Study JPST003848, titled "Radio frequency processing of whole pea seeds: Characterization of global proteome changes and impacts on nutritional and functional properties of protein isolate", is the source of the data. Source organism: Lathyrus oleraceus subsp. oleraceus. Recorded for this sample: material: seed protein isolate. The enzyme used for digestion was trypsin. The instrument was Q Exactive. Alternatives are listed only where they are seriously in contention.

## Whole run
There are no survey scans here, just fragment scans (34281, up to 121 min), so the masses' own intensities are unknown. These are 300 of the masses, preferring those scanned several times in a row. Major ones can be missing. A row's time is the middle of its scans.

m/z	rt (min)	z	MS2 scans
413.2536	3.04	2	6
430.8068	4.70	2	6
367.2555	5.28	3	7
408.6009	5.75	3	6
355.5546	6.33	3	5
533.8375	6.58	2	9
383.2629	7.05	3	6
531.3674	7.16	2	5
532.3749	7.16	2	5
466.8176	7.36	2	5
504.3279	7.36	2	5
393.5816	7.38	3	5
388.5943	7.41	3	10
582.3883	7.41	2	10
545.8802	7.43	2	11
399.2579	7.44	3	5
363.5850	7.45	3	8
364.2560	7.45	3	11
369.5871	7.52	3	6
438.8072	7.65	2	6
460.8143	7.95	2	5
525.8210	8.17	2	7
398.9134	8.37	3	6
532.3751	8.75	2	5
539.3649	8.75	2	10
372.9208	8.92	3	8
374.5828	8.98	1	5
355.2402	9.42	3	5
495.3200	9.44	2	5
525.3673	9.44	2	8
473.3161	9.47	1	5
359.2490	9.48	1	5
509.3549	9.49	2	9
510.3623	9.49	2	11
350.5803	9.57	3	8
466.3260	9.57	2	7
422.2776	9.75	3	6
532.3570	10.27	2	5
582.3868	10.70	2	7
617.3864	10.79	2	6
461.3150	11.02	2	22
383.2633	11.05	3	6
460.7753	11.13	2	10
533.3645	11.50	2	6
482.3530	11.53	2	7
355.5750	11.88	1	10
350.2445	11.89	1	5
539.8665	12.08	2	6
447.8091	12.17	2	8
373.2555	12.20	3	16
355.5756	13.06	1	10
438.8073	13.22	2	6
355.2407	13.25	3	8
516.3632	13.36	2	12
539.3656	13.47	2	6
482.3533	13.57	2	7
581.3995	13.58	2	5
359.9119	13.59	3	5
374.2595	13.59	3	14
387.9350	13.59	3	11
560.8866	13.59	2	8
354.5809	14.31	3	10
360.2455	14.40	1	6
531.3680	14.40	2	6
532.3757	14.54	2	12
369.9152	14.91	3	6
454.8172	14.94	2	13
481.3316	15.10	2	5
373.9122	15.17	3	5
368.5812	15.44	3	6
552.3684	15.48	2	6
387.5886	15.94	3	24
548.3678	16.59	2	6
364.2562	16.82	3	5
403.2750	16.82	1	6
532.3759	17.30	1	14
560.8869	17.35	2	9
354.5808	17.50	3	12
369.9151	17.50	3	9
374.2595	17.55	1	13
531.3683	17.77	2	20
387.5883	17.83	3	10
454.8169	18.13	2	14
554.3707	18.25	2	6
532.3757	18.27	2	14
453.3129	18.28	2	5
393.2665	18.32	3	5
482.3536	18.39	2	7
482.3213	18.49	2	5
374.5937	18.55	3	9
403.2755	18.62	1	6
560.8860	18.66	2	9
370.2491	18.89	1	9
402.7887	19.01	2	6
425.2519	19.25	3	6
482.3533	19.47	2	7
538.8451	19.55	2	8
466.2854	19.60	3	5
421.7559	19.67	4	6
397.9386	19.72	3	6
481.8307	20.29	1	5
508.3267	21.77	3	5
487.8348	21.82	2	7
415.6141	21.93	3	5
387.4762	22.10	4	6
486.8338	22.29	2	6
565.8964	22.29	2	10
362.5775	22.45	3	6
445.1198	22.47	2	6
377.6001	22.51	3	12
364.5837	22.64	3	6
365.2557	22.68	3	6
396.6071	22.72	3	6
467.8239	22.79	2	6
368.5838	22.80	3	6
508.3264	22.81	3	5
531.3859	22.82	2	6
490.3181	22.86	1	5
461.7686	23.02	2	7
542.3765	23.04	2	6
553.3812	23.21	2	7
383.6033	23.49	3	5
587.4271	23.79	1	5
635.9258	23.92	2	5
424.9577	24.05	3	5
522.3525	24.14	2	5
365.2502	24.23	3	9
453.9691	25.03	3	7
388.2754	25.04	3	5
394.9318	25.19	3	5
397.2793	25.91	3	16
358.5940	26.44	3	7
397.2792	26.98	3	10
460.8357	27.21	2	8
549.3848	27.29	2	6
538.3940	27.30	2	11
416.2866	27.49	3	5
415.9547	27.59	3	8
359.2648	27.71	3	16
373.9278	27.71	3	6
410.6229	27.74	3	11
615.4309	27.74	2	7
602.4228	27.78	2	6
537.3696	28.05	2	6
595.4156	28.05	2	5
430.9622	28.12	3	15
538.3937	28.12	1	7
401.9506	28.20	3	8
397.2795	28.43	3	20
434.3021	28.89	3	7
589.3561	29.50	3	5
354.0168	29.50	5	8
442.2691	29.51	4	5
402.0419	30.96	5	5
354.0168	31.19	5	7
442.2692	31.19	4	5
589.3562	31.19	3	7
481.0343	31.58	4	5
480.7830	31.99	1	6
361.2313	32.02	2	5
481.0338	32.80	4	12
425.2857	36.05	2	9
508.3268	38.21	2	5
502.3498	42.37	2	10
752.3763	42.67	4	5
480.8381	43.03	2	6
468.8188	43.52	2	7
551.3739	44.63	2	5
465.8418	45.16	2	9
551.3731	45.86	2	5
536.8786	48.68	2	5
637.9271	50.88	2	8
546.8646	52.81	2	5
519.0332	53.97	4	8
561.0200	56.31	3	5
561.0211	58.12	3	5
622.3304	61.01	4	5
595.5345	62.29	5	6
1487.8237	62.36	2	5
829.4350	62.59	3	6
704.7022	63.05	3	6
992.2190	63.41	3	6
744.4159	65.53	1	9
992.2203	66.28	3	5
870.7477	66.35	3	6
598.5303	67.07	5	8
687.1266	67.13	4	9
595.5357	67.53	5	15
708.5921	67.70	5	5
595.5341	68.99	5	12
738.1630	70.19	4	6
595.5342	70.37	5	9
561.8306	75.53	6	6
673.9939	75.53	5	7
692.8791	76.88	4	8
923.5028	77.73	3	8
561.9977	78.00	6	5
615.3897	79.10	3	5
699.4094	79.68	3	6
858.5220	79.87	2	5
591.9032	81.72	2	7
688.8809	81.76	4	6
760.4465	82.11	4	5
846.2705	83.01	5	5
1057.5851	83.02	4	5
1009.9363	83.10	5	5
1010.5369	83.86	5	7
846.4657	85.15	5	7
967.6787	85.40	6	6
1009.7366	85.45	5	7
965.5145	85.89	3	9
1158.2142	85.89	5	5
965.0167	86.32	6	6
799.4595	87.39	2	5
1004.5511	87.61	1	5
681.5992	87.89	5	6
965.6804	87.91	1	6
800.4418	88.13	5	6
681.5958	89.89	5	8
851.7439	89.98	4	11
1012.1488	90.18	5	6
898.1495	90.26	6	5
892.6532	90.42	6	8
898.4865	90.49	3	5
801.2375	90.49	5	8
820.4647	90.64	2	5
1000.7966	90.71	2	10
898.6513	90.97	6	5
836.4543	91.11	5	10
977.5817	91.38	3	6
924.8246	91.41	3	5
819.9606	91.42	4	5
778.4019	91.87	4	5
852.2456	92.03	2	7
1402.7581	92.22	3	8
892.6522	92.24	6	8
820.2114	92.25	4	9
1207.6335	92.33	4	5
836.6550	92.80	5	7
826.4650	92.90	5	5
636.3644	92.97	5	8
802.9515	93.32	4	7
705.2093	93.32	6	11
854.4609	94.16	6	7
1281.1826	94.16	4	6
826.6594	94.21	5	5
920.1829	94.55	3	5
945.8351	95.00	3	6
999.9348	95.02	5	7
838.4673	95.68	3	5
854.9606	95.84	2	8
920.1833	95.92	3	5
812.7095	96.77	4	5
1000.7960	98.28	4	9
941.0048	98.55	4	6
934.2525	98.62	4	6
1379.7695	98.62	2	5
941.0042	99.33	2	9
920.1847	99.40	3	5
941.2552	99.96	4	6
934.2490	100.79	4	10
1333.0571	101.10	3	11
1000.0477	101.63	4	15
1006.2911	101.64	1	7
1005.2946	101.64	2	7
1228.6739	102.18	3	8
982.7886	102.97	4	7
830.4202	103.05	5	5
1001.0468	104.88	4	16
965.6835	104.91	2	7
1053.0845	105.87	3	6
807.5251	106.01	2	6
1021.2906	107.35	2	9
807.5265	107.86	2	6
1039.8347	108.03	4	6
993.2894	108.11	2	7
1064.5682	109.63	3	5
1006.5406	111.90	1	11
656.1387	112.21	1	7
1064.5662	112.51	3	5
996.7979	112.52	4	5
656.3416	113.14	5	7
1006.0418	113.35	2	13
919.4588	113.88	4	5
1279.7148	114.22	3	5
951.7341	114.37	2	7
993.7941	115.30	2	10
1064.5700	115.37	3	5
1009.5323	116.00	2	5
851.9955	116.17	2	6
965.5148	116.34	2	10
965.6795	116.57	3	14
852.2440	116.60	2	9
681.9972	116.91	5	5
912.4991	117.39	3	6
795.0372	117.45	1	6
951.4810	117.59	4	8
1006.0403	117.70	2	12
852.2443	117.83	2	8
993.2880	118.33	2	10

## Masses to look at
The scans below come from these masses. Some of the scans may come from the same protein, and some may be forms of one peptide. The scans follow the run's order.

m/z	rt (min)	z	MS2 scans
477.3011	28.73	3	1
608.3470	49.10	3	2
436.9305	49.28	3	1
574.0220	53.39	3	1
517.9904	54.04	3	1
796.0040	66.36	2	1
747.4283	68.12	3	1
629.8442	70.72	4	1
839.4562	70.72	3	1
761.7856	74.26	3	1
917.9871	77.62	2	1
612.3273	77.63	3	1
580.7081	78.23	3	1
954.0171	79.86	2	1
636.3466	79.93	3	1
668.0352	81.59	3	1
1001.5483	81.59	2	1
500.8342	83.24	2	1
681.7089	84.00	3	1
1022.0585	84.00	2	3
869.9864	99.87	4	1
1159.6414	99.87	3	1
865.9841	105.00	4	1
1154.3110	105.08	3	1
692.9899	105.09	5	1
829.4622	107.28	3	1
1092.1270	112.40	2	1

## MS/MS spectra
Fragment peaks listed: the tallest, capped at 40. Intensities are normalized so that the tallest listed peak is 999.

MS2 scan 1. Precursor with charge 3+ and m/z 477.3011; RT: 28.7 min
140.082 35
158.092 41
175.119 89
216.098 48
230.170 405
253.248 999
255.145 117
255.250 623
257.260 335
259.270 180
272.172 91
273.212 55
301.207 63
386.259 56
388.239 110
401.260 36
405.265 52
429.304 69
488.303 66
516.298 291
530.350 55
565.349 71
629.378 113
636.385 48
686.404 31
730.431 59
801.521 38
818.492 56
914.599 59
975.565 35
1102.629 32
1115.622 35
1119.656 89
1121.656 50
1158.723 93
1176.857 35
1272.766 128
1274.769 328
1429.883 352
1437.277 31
Candidates:
1. [TMT6plex]-ASQLTAK[TMT6plex]PR 99%
From: Pre-tRNA nuclear export protein (KIW84_061329, A0A9D4W256)
Identified fragments: 230.170 is whole tag, 1429.883 is prec, 516.298 is b3, 255.145 is y2-NH3, 629.378 is b4, 388.239 is b2, 1158.723 is b7, 272.172 is y2, 175.119 is y1, 565.349 is y8++, 488.303 is a3, 301.207 is b1, 914.599 is y6, 730.431 is b5, 273.212 is a1, 530.350 is int. TAK[TMT6plex], 158.092 is y1-NH3, 801.521 is y5, 401.260 is y5++

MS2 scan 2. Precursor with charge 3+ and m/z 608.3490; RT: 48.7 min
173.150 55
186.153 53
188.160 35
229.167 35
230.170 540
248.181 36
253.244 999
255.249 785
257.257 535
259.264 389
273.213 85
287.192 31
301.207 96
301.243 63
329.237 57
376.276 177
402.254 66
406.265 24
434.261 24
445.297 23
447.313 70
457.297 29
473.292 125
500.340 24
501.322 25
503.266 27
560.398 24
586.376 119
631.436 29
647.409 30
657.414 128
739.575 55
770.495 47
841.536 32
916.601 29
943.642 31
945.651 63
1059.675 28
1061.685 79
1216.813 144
Candidates: no peptide assigned
Some peaks fit a peptide that may have been co-isolated: [TMT6plex]-ATALALAK[TMT6plex] (2+), giving 376.276 is y1, 402.254 is b2, 447.313 is y2, 473.292 is b3, 560.398 is y3, 586.376 is b4, 631.436 is y4, 657.414 is b5, 770.495 is b6, 841.536 is b7, 916.601 is y7

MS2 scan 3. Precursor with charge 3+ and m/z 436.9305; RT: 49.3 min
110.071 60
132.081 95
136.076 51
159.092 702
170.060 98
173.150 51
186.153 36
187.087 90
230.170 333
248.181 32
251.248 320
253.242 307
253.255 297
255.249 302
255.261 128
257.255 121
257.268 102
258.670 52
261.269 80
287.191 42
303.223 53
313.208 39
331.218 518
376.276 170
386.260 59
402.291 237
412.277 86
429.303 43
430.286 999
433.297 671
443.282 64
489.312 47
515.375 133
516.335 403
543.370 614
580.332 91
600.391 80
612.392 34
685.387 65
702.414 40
Candidates:
1. [TMT6plex]-TVIWM[Oxidation]GK[TMT6plex] 99%
From: Pre-tRNA nuclear export protein (KIW84_061329, A0A9D4W256)
Identified fragments: 430.286 is b2, 159.092 is W immonium, 433.297 is y2, 543.370 is b3, 331.218 is b1, 516.335 is y3-CH4SO, 230.170 is whole tag, 402.291 is a2, 376.276 is y1, 515.375 is a3, 580.332 is y3, 412.277 is b2-H2O, 303.223 is a1, 702.414 is y4-CH4SO

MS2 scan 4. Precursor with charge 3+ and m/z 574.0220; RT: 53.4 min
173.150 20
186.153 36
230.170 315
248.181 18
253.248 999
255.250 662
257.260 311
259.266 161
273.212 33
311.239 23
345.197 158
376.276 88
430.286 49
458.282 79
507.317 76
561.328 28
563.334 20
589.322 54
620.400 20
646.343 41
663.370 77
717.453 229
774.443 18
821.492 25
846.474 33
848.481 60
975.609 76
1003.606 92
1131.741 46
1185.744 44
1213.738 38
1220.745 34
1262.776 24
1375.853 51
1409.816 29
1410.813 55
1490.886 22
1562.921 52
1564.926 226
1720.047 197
Candidates:
1. [TMT6plex]-DLMGK[TMT6plex]PLMK[TMT6plex] 99%
From: Pre-tRNA nuclear export protein (KIW84_061329, A0A9D4W256)
Identified fragments: 230.170 is whole tag, 717.453 is y4, 1720.047 is prec, 345.197 is b1, 1003.606 is b5, 376.276 is y1, 458.282 is b2, 975.609 is a5, 507.317 is y2, 589.322 is b3, 1375.853 is y8, 430.286 is a2, 1131.741 is y6, 1185.744 is a7, 646.343 is b4, 1213.738 is b7, 561.328 is a3, 1262.776 is y7, 620.400 is y3

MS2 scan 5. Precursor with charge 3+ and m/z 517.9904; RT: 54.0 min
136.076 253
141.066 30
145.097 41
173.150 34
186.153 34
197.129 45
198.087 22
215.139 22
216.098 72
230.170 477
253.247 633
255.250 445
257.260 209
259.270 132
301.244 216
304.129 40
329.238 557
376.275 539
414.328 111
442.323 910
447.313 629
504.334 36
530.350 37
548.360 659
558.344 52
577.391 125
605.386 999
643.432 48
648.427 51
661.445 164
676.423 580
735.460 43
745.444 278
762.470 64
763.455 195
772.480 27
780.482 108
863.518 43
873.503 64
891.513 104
Candidates:
1. [TMT6plex]-VIYASQLTAK[TMT6plex] 99%
From: a variant or close relative of Pre-tRNA nuclear export protein (KIW84_061329, A0A9D4W256)
Identified fragments: 605.386 is b3, 442.323 is b2, 548.360 is y3, 447.313 is y2, 676.423 is b4, 329.238 is b1, 376.275 is y1, 230.170 is whole tag, 745.444 is b5-H2O, 136.076 is Y immonium, 301.244 is a1, 763.455 is b5, 661.445 is y4, 577.391 is a3, 414.328 is a2, 891.513 is b6, 216.098 is int. SQ, 873.503 is b6-H2O, 648.427 is a4, 643.432 is y4-H2O, 197.129 is int. LT-H2O, 735.460 is a5, 863.518 is a6, 530.350 is y3-H2O, 772.480 is y5-NH3, 198.087 is int. SQ-H2O, 215.139 is int. LT

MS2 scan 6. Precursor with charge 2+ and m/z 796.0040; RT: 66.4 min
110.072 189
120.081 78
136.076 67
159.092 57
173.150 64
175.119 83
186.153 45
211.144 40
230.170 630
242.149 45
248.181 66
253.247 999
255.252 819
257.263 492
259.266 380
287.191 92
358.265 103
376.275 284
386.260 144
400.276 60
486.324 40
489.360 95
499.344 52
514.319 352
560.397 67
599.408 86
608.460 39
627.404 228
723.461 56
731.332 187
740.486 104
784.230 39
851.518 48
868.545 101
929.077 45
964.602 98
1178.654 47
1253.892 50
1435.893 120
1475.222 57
Candidates:
1. [TMT6plex]-GVQIIQYALK[TMT6plex] 99%
From: Chaperonin CPN60-like 2, mitochondrial (KIW84_045874, A0A9D5AXS5)
Identified fragments: 230.170 is whole tag, 514.319 is b3, 376.275 is y1, 627.404 is b4, 386.260 is b2, 740.486 is b5, 358.265 is a2, 868.545 is b6, 964.602 is y6, 489.360 is y2, 287.191 is b1, 599.408 is a4, 560.397 is y3, 136.076 is Y immonium, 723.461 is y4, 851.518 is y5, 486.324 is a3

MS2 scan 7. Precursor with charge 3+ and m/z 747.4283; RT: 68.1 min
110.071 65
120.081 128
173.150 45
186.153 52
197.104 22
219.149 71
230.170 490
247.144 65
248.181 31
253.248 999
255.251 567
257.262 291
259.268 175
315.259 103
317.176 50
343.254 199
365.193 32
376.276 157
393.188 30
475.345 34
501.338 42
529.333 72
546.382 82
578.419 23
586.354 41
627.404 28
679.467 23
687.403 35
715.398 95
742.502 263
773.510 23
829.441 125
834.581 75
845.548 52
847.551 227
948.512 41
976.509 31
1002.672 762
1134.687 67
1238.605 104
Candidates:
1. [TMT6plex]-LWGENFFDPATK[TMT6plex]K[TMT6plex] 99%
From: Pre-tRNA nuclear export protein (KIW84_061329, A0A9D4W256)
Identified fragments: 1002.672 is y5, 230.170 is whole tag, 343.254 is b1, 376.276 is y1, 120.081 is F immonium, 829.441 is b5, 1238.605 is b8, 315.259 is a1, 715.398 is b4, 834.581 is y3, 529.333 is b2, 501.338 is a2, 586.354 is b3, 948.512 is a6, 687.403 is a4, 976.509 is b6, 627.404 is int. PATK[TMT6plex]

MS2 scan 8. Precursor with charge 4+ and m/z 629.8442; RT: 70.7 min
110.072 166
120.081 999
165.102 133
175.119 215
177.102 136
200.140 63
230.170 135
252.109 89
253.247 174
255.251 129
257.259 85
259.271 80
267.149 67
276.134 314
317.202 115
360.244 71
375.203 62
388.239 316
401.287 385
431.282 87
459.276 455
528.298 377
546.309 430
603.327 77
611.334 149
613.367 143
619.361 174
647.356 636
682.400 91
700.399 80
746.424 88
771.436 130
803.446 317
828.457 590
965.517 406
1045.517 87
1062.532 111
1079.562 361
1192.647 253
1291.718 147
Candidates:
1. [TMT6plex]-SAASTVGFFQVINHGASPDLLR 99%
From: Fe2OG dioxygenase domain-containing protein (KIW84_061262, A0A9D4W1Y6)
Identified fragments: 120.081 is F immonium, 647.356 is b5, 828.457 is y8, 459.276 is b3, 546.309 is b4, 965.517 is y9, 401.287 is y3, 528.298 is b4-H2O, 1079.562 is y10, 803.446 is b7, 388.239 is b2, 276.134 is int. FQ, 1192.647 is y11, 175.119 is y1, 619.361 is a5, 110.072 is H immonium, 1291.718 is y12, 613.367 is y5, 230.170 is whole tag, 771.436 is y7, 317.202 is b1, 1062.532 is y10-NH3, 252.109 is int. NH, 746.424 is b6, 431.282 is a3, 700.399 is y6, 360.244 is a2, 375.203 is int. FQV

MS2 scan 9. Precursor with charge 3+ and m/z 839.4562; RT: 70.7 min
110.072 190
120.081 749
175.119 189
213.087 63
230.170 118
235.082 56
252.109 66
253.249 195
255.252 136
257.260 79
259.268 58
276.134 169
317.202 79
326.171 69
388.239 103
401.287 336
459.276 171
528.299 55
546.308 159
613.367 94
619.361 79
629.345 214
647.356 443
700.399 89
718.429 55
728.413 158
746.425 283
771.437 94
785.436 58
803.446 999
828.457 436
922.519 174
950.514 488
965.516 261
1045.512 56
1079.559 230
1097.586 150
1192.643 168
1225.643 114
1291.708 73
Same neutral mass as scan 8, at another charge and at about the same time. The peaks in common include scan 8's y5, y6, y7, y8, y9, y10, y11 and y12.
Candidates:
1. [TMT6plex]-SAASTVGFFQVINHGASPDLLR 99%
From: Fe2OG dioxygenase domain-containing protein (KIW84_061262, A0A9D4W1Y6)
Identified fragments: 803.446 is b7, 120.081 is F immonium, 950.514 is b8, 647.356 is b5, 828.457 is y8, 401.287 is y3, 746.425 is b6, 965.516 is y9, 1079.559 is y10, 629.345 is b5-H2O, 110.072 is H immonium, 175.119 is y1, 922.519 is a8, 459.276 is b3, 276.134 is int. FQ, 1192.643 is y11, 546.308 is b4, 728.413 is b6-H2O, 1097.586 is b9, 230.170 is whole tag, 1225.643 is b10, 388.239 is b2, 771.437 is y7, 613.367 is y5, 700.399 is y6, 619.361 is a5, 317.202 is b1, 1291.708 is y12, 326.171 is int. PDL, 252.109 is int. NH, 213.087 is int. PD, 785.436 is b7-H2O, 528.299 is b4-H2O, 718.429 is a6

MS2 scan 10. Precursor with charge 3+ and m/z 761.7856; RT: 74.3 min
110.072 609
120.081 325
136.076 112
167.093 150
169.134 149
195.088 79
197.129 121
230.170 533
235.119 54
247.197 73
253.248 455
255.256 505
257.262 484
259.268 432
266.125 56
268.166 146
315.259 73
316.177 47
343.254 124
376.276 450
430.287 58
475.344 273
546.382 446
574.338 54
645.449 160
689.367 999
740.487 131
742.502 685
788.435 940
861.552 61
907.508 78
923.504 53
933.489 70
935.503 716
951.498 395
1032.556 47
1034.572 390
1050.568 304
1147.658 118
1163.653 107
Candidates:
1. [TMT6plex]-LSSGDVFVILAGHPVSVK[TMT6plex] 75%
2. other 25%
Identified fragments: 689.367 is b5, 788.435 is b6, 935.503 is b7, 110.072 is H immonium, 230.170 is whole tag, 376.276 is y1, 1034.572 is b8, 120.081 is F immonium, 475.344 is y2, 167.093 is int. GH-CO, 169.134 is int. PV-CO, 740.487 is y5-H2O, 343.254 is b1, 197.129 is int. PV, 1147.658 is b9, 195.088 is int. GH, 907.508 is a7, 315.259 is a1, 430.287 is b2, 266.125 is int. AGH, 235.119 is int. HP, 574.338 is b4

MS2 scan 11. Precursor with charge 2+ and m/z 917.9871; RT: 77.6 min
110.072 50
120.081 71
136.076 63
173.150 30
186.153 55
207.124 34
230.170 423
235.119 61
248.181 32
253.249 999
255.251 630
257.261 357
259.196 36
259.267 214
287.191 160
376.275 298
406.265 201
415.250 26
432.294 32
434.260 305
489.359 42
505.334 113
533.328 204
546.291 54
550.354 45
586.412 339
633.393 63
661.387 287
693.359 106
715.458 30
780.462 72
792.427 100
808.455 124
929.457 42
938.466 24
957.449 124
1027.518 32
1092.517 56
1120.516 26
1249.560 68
Candidates:
1. [+229.1629]-GFVQFC[+45.9877]YEPIK[+229.1629] 90%
From: Pre-tRNA nuclear export protein (KIW84_061329, A0A9D4W256)
Identified fragments: 230.170 is whole tag, 586.412 is y3, 434.260 is b2, 376.275 is y1, 661.387 is b4, 533.328 is b3, 406.265 is a2, 287.191 is b1, 957.449 is b6, 808.455 is b5, 505.334 is a3, 780.462 is a5, 120.081 is F immonium, 1249.560 is b8, 136.076 is Y immonium, 633.393 is a4, 1092.517 is a7, 489.359 is y2, 929.457 is a6, 259.196 is a1, 1027.518 is y6, 715.458 is y4, 1120.516 is b7

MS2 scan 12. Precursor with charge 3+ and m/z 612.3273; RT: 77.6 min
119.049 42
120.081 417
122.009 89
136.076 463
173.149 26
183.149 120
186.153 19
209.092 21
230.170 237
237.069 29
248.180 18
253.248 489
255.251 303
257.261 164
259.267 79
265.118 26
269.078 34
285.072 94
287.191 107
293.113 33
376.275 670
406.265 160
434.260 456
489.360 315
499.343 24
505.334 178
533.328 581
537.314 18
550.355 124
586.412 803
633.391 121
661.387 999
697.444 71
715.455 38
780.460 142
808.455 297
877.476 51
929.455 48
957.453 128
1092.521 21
The same neutral mass as scan 11, at another charge and at about the same time. Recurring here: that scan's b3, b4, b5, b6, y1, y2, y3 and y4.
Candidates:
1. [+229.1629]-GFVQFC[+45.9877]YEPIK[+229.1629] 90%
From: Pre-tRNA nuclear export protein (KIW84_061329, A0A9D4W256)
Identified fragments: 661.387 is b4, 586.412 is y3, 376.275 is y1, 533.328 is b3, 136.076 is Y immonium, 434.260 is b2, 120.081 is F immonium, 489.360 is y2, 808.455 is b5, 230.170 is whole tag, 505.334 is a3, 406.265 is a2, 780.460 is a5, 957.453 is b6, 633.391 is a4, 287.191 is b1, 697.444 is y4-H2O, 929.455 is a6, 715.455 is y4, 293.113 is int. YE, 265.118 is int. YE-CO

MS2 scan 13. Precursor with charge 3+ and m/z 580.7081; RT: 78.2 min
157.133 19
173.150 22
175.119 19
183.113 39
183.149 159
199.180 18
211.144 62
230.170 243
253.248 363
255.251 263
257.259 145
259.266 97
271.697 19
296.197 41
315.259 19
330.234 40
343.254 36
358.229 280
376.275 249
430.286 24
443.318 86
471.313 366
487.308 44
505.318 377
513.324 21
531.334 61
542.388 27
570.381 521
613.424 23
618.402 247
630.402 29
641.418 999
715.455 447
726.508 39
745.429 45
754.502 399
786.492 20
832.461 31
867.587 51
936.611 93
Candidates:
1. [TMT6plex]-QIVALLSAPLEK[TMT6plex] 99%
From: Vacuolar protein sorting-associated protein 35 (KIW84_024453, A0A9D5B7Q8)
Identified fragments: 641.418 is b4, 570.381 is b3, 715.455 is y4, 754.502 is b5, 505.318 is y2, 471.313 is b2, 358.229 is b1, 376.275 is y1, 618.402 is y3, 230.170 is whole tag, 183.149 is int. PL-CO, 936.611 is b7-H2O, 443.318 is a2, 211.144 is int. PL, 867.587 is b6, 487.308 is y2-H2O, 330.234 is a1, 726.508 is a5, 542.388 is a3, 613.424 is a4, 786.492 is y5

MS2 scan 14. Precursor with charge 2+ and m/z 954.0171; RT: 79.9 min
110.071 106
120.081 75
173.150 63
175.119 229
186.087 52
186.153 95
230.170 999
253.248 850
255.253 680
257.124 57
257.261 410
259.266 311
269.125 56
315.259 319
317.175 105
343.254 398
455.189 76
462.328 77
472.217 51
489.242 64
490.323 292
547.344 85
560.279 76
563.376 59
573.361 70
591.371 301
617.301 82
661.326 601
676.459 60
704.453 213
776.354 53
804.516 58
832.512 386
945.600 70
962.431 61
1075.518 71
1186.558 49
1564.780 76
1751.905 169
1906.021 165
Candidates:
1. [TMT6plex]-LFTLQIWDTAGQER 99%
From: Ras-related protein Rab7 (P31022)
Identified fragments: 230.170 is whole tag, 661.326 is y6, 343.254 is b1, 832.512 is b5, 315.259 is a1, 591.371 is b3, 490.323 is b2, 175.119 is y1, 704.453 is b4, 462.328 is a2, 1564.780 is y13, 560.279 is y5, 120.081 is F immonium, 1075.518 is y9, 945.600 is b6, 573.361 is b3-H2O, 489.242 is y4, 962.431 is y8, 676.459 is a4, 563.376 is a3, 804.516 is a5, 257.124 is int. AGQ, 776.354 is y7, 186.087 is int. GQ, 472.217 is y4-NH3, 1186.558 is y10-NH3

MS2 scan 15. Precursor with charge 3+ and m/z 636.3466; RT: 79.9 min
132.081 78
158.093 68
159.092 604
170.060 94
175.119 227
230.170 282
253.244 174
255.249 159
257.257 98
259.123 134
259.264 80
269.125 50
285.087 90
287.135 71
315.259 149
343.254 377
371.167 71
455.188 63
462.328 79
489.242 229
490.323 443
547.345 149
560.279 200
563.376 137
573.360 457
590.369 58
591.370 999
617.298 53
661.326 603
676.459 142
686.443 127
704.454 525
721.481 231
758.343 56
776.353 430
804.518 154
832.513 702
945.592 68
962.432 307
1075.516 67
The same neutral mass as scan 14, in a different charge state and at about the same time. Recurring here: that scan's b6, y1, y4, y5, y6, y7, y8 and y9.
Candidates:
1. [TMT6plex]-LFTLQIWDTAGQER 99%
From: Ras-related protein Rab7 (P31022)
Identified fragments: 591.370 is b3, 832.513 is b5, 159.092 is W immonium, 661.326 is y6, 704.454 is b4, 573.360 is b3-H2O, 490.323 is b2, 776.353 is y7, 343.254 is b1, 962.432 is y8, 230.170 is whole tag, 489.242 is y4, 175.119 is y1, 560.279 is y5, 804.518 is a5, 315.259 is a1, 676.459 is a4, 563.376 is a3, 686.443 is b4-H2O, 462.328 is a2, 287.135 is y2-NH3, 945.592 is b6, 158.093 is y1-NH3, 1075.516 is y9, 758.343 is y7-H2O

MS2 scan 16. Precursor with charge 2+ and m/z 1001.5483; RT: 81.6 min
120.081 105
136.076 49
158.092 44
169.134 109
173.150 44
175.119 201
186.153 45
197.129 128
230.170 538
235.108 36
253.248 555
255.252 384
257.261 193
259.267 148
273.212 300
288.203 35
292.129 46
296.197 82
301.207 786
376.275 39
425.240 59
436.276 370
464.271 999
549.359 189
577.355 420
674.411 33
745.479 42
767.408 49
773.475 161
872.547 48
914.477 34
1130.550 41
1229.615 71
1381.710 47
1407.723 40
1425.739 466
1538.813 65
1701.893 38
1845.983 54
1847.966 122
Candidates:
1. [TMT6plex]-AYLPVVESFGFSSTLR 99%
From: Pre-tRNA nuclear export protein (KIW84_061329, A0A9D4W256)
Identified fragments: 464.271 is b2, 301.207 is b1, 230.170 is whole tag, 1425.739 is y13, 577.355 is b3, 436.276 is a2, 273.212 is a1, 175.119 is y1, 549.359 is a3, 773.475 is b5, 197.129 is int. PV, 169.134 is int. PV-CO, 120.081 is F immonium, 296.197 is int. PVV, 1229.615 is y11, 1538.813 is y14, 425.240 is int. PVVE, 767.408 is y7, 136.076 is Y immonium, 872.547 is b6, 292.129 is int. SFG, 158.092 is y1-NH3, 745.479 is a5, 1130.550 is y10, 1407.723 is y13-H2O, 1701.893 is y15, 235.108 is int. SF, 288.203 is y2, 914.477 is y8, 674.411 is b4

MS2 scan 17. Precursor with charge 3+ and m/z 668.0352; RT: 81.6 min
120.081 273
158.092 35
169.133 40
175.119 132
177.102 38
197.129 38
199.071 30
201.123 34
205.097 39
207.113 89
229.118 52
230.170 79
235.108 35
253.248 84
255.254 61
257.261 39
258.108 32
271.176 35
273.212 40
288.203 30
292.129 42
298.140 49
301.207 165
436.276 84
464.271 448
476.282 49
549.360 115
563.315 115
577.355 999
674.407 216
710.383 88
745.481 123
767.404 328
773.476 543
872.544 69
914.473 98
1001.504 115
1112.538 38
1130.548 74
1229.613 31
The same neutral mass as scan 16, in a different charge state and at about the same time. Shared peaks include scan 16's b5, b6, y1, y2, y7, y8, y10 and y11.
Candidates:
1. [TMT6plex]-AYLPVVESFGFSSTLR 99%
From: Pre-tRNA nuclear export protein (KIW84_061329, A0A9D4W256)
Identified fragments: 577.355 is b3, 773.476 is b5, 464.271 is b2, 767.404 is y7, 120.081 is F immonium, 674.407 is b4, 301.207 is b1, 175.119 is y1, 745.481 is a5, 1001.504 is y9, 549.360 is a3, 563.315 is y5, 914.473 is y8, 207.113 is int. SF-CO, 710.383 is y6, 436.276 is a2, 230.170 is whole tag, 1130.548 is y10, 872.544 is b6, 229.118 is int. VE, 476.282 is y4, 292.129 is int. SFG, 169.133 is int. PV-CO, 273.212 is a1, 205.097 is int. FG, 197.129 is int. PV, 1112.538 is y10-H2O, 177.102 is int. FG-CO, 235.108 is int. SF, 271.176 is y2-NH3, 158.092 is y1-NH3, 201.123 is int. VE-CO, 1229.613 is y11, 288.203 is y2

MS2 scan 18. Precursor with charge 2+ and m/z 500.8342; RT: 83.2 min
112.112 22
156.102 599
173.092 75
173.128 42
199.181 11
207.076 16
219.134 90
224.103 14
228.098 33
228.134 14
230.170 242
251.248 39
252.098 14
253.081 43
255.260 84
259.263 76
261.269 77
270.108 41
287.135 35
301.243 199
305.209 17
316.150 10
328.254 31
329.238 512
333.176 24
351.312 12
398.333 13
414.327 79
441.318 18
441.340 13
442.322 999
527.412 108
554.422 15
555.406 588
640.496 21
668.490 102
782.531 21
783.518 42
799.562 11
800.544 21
Candidates:
1. [TMT6plex]-VILINIS 50%
2. [TMT6plex]-VILLNIS 50%
From: ABC-type xenobiotic transporter (KIW84_058396, A0A9D4X3X6)
Identified fragments (top candidate): 442.322 is b2, 555.406 is b3, 329.238 is b1, 230.170 is whole tag, 301.243 is a1, 527.412 is a3, 668.490 is b4, 219.134 is y2, 414.327 is a2, 333.176 is y3, 640.496 is a4, 782.531 is b5, 228.134 is int. IN, 316.150 is y3-NH3

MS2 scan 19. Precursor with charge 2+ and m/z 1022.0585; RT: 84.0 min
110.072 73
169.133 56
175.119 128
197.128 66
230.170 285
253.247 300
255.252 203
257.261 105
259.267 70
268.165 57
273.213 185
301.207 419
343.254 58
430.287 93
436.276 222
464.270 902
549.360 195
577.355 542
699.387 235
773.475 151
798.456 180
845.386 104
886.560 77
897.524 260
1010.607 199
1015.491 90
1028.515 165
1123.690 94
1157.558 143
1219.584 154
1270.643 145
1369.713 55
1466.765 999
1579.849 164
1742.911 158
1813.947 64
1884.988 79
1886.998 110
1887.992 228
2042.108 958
Candidates:
1. [TMT6plex]-AYLPVIESFGFSSQLR 99%
From: a variant or close relative of Pre-tRNA nuclear export protein (KIW84_061329, A0A9D4W256)
Identified fragments: 1466.765 is y13, 464.270 is b2, 577.355 is b3, 301.207 is b1, 230.170 is whole tag, 436.276 is a2, 549.360 is a3, 273.213 is a1, 1028.515 is y9, 1579.849 is y14, 1742.911 is y15, 773.475 is b5, 1270.643 is y11, 1157.558 is y10, 175.119 is y1, 886.560 is b6, 197.128 is int. PV, 169.133 is int. PV-CO, 1369.713 is y12

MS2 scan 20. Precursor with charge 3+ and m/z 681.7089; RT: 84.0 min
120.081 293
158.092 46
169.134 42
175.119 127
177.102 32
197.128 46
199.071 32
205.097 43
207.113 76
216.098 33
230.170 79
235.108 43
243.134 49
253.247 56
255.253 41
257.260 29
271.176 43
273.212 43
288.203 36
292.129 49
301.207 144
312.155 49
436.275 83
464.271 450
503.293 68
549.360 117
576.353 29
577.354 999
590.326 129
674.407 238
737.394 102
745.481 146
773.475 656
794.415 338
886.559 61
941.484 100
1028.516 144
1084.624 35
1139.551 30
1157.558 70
The same neutral mass as scan 19, at another charge and at about the same time. Shared peaks include that scan's b1, b2, b3, b5, b6, y1, y9 and y10.
Candidates:
1. [TMT6plex]-AYLPVIESFGFSSQLR 99%
From: a variant or close relative of Pre-tRNA nuclear export protein (KIW84_061329, A0A9D4W256)
Identified fragments: 577.354 is b3, 773.475 is b5, 464.271 is b2, 794.415 is y7, 120.081 is F immonium, 674.407 is b4, 745.481 is a5, 301.207 is b1, 1028.516 is y9, 590.326 is y5, 175.119 is y1, 549.360 is a3, 737.394 is y6, 941.484 is y8, 436.275 is a2, 230.170 is whole tag, 207.113 is int. SF-CO, 1157.558 is y10, 503.293 is y4, 886.559 is b6, 243.134 is int. IE, 292.129 is int. SFG, 197.128 is int. PV, 158.092 is y1-NH3, 271.176 is y2-NH3, 205.097 is int. FG, 273.212 is a1, 235.108 is int. SF, 169.134 is int. PV-CO, 288.203 is y2, 1084.624 is b8-H2O, 216.098 is int. SQ, 177.102 is int. FG-CO, 1139.551 is y10-H2O

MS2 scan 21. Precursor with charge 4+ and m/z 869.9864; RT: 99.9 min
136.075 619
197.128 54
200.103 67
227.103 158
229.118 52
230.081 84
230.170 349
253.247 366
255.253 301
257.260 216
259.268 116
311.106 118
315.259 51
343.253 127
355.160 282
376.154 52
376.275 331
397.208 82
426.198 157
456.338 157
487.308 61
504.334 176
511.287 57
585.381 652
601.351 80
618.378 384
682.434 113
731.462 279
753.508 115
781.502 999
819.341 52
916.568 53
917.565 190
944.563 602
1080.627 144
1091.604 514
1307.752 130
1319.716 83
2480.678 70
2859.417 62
Candidates:
1. [TMT6plex]-LLEPVYM[Oxidation]VEIQAPEQALGGIYSVLNQK[TMT6plex] 99%
From: Pre-tRNA nuclear export protein (KIW84_061329, A0A9D4W256)
Identified fragments: 781.502 is b5, 585.381 is b3, 136.075 is Y immonium, 944.563 is b6, 1091.604 is b7, 618.378 is y3, 230.170 is whole tag, 376.275 is y1, 355.160 is int. PEQ, 731.462 is y4, 917.565 is y6, 504.334 is y2, 227.103 is int. EP, 426.198 is int. QAPE, 456.338 is b2, 1080.627 is y7, 1307.752 is y10, 343.253 is b1, 311.106 is int. YM[Oxidation], 753.508 is a5, 682.434 is b4, 1319.716 is b9, 601.351 is y3-NH3, 200.103 is int. QA, 487.308 is y2-NH3, 197.128 is int. PV, 916.568 is a6, 376.154 is int. M[Oxidation]VE, 229.118 is int. VE, 315.259 is a1

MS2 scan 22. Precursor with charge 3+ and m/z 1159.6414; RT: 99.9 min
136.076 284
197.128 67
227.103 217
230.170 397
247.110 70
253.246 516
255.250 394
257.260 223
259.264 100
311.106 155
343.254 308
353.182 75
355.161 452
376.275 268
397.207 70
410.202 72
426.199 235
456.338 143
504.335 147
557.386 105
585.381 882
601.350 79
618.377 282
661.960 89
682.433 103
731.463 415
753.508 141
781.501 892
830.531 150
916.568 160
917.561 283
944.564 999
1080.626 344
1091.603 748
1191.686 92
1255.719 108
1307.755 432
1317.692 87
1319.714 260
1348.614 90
The same neutral mass as scan 21, at another charge and at about the same time. Shared peaks include scan 21's b9, y1, y2, y3, y4, y6, y7 and y10.
Candidates:
1. [TMT6plex]-LLEPVYM[Oxidation]VEIQAPEQALGGIYSVLNQK[TMT6plex] 99%
From: Pre-tRNA nuclear export protein (KIW84_061329, A0A9D4W256)
Identified fragments: 944.564 is b6, 781.501 is b5, 585.381 is b3, 1091.603 is b7, 355.161 is int. PEQ, 1307.755 is y10, 731.463 is y4, 230.170 is whole tag, 1080.626 is y7, 343.254 is b1, 136.076 is Y immonium, 917.561 is y6, 618.377 is y3, 376.275 is y1, 1319.714 is b9, 426.199 is int. QAPE, 227.103 is int. EP, 916.568 is a6, 311.106 is int. YM[Oxidation], 830.531 is y5, 504.335 is y2, 456.338 is b2, 753.508 is a5, 1255.719 is b9-CH4SO, 557.386 is a3, 682.433 is b4, 601.350 is y3-NH3, 247.110 is int. M[Oxidation]V, 197.128 is int. PV

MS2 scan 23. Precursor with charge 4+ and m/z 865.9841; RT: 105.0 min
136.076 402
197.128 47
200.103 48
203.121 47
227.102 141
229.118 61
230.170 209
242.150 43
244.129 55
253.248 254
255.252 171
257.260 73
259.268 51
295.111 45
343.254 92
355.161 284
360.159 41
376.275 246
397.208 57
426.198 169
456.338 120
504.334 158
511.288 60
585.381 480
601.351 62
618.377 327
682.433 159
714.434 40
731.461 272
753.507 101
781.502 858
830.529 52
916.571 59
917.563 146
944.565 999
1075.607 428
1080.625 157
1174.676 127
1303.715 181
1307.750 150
Against scan 22, the neutral mass is about 16.00 Da lighter. Recurring here: scan 22's y1, y2, y3, y4, y5, y6, y7 and y10. Shifted by that mass: that scan's b7 to 1075.607, b9 to 1303.715.
Candidates:
1. [TMT6plex]-LLEPVYMVEIQAPEQALGGIYSVLNQK[TMT6plex] 99%
From: Pre-tRNA nuclear export protein (KIW84_061329, A0A9D4W256)
Identified fragments: 944.565 is b6, 781.502 is b5, 585.381 is b3, 1075.607 is b7, 136.076 is Y immonium, 618.377 is y3, 355.161 is int. PEQ, 731.461 is y4, 376.275 is y1, 230.170 is whole tag, 1303.715 is b9, 426.198 is int. QAPE, 682.433 is b4, 504.334 is y2, 1080.625 is y7, 1307.750 is y10, 917.563 is y6, 227.102 is int. EP, 1174.676 is b8, 456.338 is b2, 753.507 is a5, 343.254 is b1, 601.351 is y3-NH3, 229.118 is int. VE, 916.571 is a6, 830.529 is y5, 200.103 is int. QA, 197.128 is int. PV, 295.111 is int. YM, 242.150 is int. IQ, 360.159 is int. MVE, 714.434 is y4-NH3

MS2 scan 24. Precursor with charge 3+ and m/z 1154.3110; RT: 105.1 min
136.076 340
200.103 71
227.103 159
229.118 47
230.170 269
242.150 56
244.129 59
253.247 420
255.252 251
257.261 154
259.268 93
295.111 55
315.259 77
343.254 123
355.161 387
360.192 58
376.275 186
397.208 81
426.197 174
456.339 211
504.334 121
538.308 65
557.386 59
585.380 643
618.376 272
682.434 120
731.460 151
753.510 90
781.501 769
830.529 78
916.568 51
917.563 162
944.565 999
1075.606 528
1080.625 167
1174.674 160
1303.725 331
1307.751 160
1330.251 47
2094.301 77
Same neutral mass as scan 23, at another charge and at about the same time. Shared peaks include that scan's y1, y2, y3, y4, y5, y6, y7 and y10.
Candidates:
1. [TMT6plex]-LLEPVYMVEIQAPEQALGGIYSVLNQK[TMT6plex] 99%
From: Pre-tRNA nuclear export protein (KIW84_061329, A0A9D4W256)
Identified fragments: 944.565 is b6, 781.501 is b5, 585.380 is b3, 1075.606 is b7, 355.161 is int. PEQ, 136.076 is Y immonium, 1303.725 is b9, 618.376 is y3, 230.170 is whole tag, 456.339 is b2, 376.275 is y1, 426.197 is int. QAPE, 1080.625 is y7, 917.563 is y6, 1174.674 is b8, 1307.751 is y10, 227.103 is int. EP, 731.460 is y4, 343.254 is b1, 504.334 is y2, 682.434 is b4, 753.510 is a5, 830.529 is y5, 315.259 is a1, 200.103 is int. QA, 557.386 is a3, 360.192 is int. PVY, 242.150 is int. IQ, 295.111 is int. YM, 916.568 is a6, 229.118 is int. VE

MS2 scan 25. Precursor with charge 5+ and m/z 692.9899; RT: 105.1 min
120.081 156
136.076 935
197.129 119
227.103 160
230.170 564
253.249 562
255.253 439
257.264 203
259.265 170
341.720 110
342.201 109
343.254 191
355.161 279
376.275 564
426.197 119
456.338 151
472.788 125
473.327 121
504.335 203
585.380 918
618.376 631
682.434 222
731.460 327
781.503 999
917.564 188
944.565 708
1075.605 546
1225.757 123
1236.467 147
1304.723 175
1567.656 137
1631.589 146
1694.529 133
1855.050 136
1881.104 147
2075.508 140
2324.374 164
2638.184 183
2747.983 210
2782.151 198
Same neutral mass as scan 24, at another charge and at about the same time. Recurring here: that scan's b5, b6, b7, y1, y2, y3, y4 and y6.
Candidates:
1. [TMT6plex]-LLEPVYMVEIQAPEQALGGIYSVLNQK[TMT6plex] 90%
From: Pre-tRNA nuclear export protein (KIW84_061329, A0A9D4W256)
Identified fragments: 781.503 is b5, 136.076 is Y immonium, 585.380 is b3, 944.565 is b6, 618.376 is y3, 230.170 is whole tag, 376.275 is y1, 1075.605 is b7, 731.460 is y4, 355.161 is int. PEQ, 682.434 is b4, 504.335 is y2, 343.254 is b1, 917.564 is y6, 227.103 is int. EP, 456.338 is b2, 197.129 is int. PV, 426.197 is int. QAPE, 342.201 is int. VEI

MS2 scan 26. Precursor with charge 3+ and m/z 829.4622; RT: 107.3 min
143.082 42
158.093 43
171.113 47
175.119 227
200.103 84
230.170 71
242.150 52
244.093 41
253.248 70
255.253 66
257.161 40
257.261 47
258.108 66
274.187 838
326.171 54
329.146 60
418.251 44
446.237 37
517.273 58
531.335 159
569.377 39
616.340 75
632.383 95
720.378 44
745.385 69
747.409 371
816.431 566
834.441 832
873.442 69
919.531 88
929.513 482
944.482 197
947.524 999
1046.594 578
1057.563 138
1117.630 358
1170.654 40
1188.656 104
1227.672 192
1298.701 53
Candidates:
1. [TMT6plex]-STLTDSLVAAAGIIAQEVAGDVR 99%
From: Pre-tRNA nuclear export protein (KIW84_061329, A0A9D4W256)
Identified fragments: 947.524 is b7, 274.187 is y2, 834.441 is b6, 1046.594 is b8, 816.431 is b6-H2O, 929.513 is b7-H2O, 747.409 is b5, 1117.630 is b9, 175.119 is y1, 944.482 is y9, 1227.672 is y12, 531.335 is b3, 1057.563 is y10, 632.383 is b4, 919.531 is a7, 200.103 is int. AQ, 616.340 is y6, 230.170 is whole tag, 873.442 is y8, 745.385 is y7, 258.108 is int. QE, 329.146 is int. AQE, 517.273 is y5, 1298.701 is y13, 242.150 is int. VAA, 171.113 is int. VA, 418.251 is b2, 158.093 is y1-NH3, 143.082 is int. AA, 244.093 is int. AGD, 257.161 is y2-NH3, 1170.654 is y11, 446.237 is y4

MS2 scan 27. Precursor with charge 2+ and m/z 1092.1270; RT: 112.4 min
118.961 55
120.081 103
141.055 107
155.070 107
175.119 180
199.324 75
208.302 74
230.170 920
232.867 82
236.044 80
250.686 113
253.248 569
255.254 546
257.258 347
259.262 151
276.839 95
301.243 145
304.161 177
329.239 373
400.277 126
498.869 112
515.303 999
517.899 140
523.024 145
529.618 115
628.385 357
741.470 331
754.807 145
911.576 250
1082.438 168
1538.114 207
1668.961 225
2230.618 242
Candidates:
1. [TMT6plex]-VADILLGLLSEGLGLGEER 90%
From: Fe2OG dioxygenase domain-containing protein (KIW84_061262, A0A9D4W1Y6)
Identified fragments: 515.303 is b3, 230.170 is whole tag, 329.239 is b1, 628.385 is b4, 741.470 is b5, 911.576 is b7, 1668.961 is y16, 175.119 is y1, 304.161 is y2, 301.243 is a1, 400.277 is b2

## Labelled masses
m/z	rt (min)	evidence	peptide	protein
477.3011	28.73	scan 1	[TMT6plex]-ASQLTAK[TMT6plex]PR	Pre-tRNA nuclear export protein (A0A9D4W256)
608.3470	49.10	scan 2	not assigned	-
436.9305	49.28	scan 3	[TMT6plex]-TVIWM[Oxidation]GK[TMT6plex]	Pre-tRNA nuclear export protein (A0A9D4W256)
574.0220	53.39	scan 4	[TMT6plex]-DLMGK[TMT6plex]PLMK[TMT6plex]	Pre-tRNA nuclear export protein (A0A9D4W256)
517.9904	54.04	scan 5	[TMT6plex]-VIYASQLTAK[TMT6plex]	a variant or close relative of Pre-tRNA nuclear export protein (A0A9D4W256)
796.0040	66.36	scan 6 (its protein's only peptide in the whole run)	[TMT6plex]-GVQIIQYALK[TMT6plex]	Chaperonin CPN60-like 2, mitochondrial (A0A9D5AXS5) (rests on one peptide)
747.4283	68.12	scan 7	[TMT6plex]-LWGENFFDPATK[TMT6plex]K[TMT6plex]	Pre-tRNA nuclear export protein (A0A9D4W256)
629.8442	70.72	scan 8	[TMT6plex]-SAASTVGFFQVINHGASPDLLR	Fe2OG dioxygenase domain-containing protein (A0A9D4W1Y6)
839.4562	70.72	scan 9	[TMT6plex]-SAASTVGFFQVINHGASPDLLR	Fe2OG dioxygenase domain-containing protein (A0A9D4W1Y6)
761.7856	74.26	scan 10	[TMT6plex]-LSSGDVFVILAGHPVSVK[TMT6plex] (uncertain)	-
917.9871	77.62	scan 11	[+229.1629]-GFVQFC[+45.9877]YEPIK[+229.1629]	Pre-tRNA nuclear export protein (A0A9D4W256)
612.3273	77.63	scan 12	[+229.1629]-GFVQFC[+45.9877]YEPIK[+229.1629]	Pre-tRNA nuclear export protein (A0A9D4W256)
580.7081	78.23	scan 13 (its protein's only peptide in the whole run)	[TMT6plex]-QIVALLSAPLEK[TMT6plex]	Vacuolar protein sorting-associated protein 35 (A0A9D5B7Q8) (rests on one peptide)
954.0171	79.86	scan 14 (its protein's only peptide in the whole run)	[TMT6plex]-LFTLQIWDTAGQER	Ras-related protein Rab7 (P31022) (rests on one peptide)
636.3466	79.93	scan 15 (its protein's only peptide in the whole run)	[TMT6plex]-LFTLQIWDTAGQER	Ras-related protein Rab7 (P31022) (rests on one peptide)
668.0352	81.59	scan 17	[TMT6plex]-AYLPVVESFGFSSTLR	Pre-tRNA nuclear export protein (A0A9D4W256)
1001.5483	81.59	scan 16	[TMT6plex]-AYLPVVESFGFSSTLR	Pre-tRNA nuclear export protein (A0A9D4W256)
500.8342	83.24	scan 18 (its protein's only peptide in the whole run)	[TMT6plex]-VILINIS (I or L uncertain)	ABC-type xenobiotic transporter (A0A9D4X3X6) (rests on one peptide)
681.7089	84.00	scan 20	[TMT6plex]-AYLPVIESFGFSSQLR	a variant or close relative of Pre-tRNA nuclear export protein (A0A9D4W256)
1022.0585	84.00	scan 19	[TMT6plex]-AYLPVIESFGFSSQLR	a variant or close relative of Pre-tRNA nuclear export protein (A0A9D4W256)
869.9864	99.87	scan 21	[TMT6plex]-LLEPVYM[Oxidation]VEIQAPEQALGGIYSVLNQK[TMT6plex]	Pre-tRNA nuclear export protein (A0A9D4W256)
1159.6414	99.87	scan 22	[TMT6plex]-LLEPVYM[Oxidation]VEIQAPEQALGGIYSVLNQK[TMT6plex]	Pre-tRNA nuclear export protein (A0A9D4W256)
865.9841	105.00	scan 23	[TMT6plex]-LLEPVYMVEIQAPEQALGGIYSVLNQK[TMT6plex]	Pre-tRNA nuclear export protein (A0A9D4W256)
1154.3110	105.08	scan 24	[TMT6plex]-LLEPVYMVEIQAPEQALGGIYSVLNQK[TMT6plex]	Pre-tRNA nuclear export protein (A0A9D4W256)
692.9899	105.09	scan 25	[TMT6plex]-LLEPVYMVEIQAPEQALGGIYSVLNQK[TMT6plex]	Pre-tRNA nuclear export protein (A0A9D4W256)
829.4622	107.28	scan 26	[TMT6plex]-STLTDSLVAAAGIIAQEVAGDVR	Pre-tRNA nuclear export protein (A0A9D4W256)
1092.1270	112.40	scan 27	[TMT6plex]-VADILLGLLSEGLGLGEER	Fe2OG dioxygenase domain-containing protein (A0A9D4W1Y6)

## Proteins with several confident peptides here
- Scans 1, 3, 4, 5, 7, 11, 12, 16, 17, 19, 20, 21, 22, 23, 24, 25 and 26: 10 peptides of Pre-tRNA nuclear export protein (KIW84_061329, A0A9D4W256) or of its close relatives.
- Scans 8, 9 and 27: 2 peptides of Fe2OG dioxygenase domain-containing protein (KIW84_061262, A0A9D4W1Y6). These scans cover residues 86-107 and 188-206 of its 364 residues.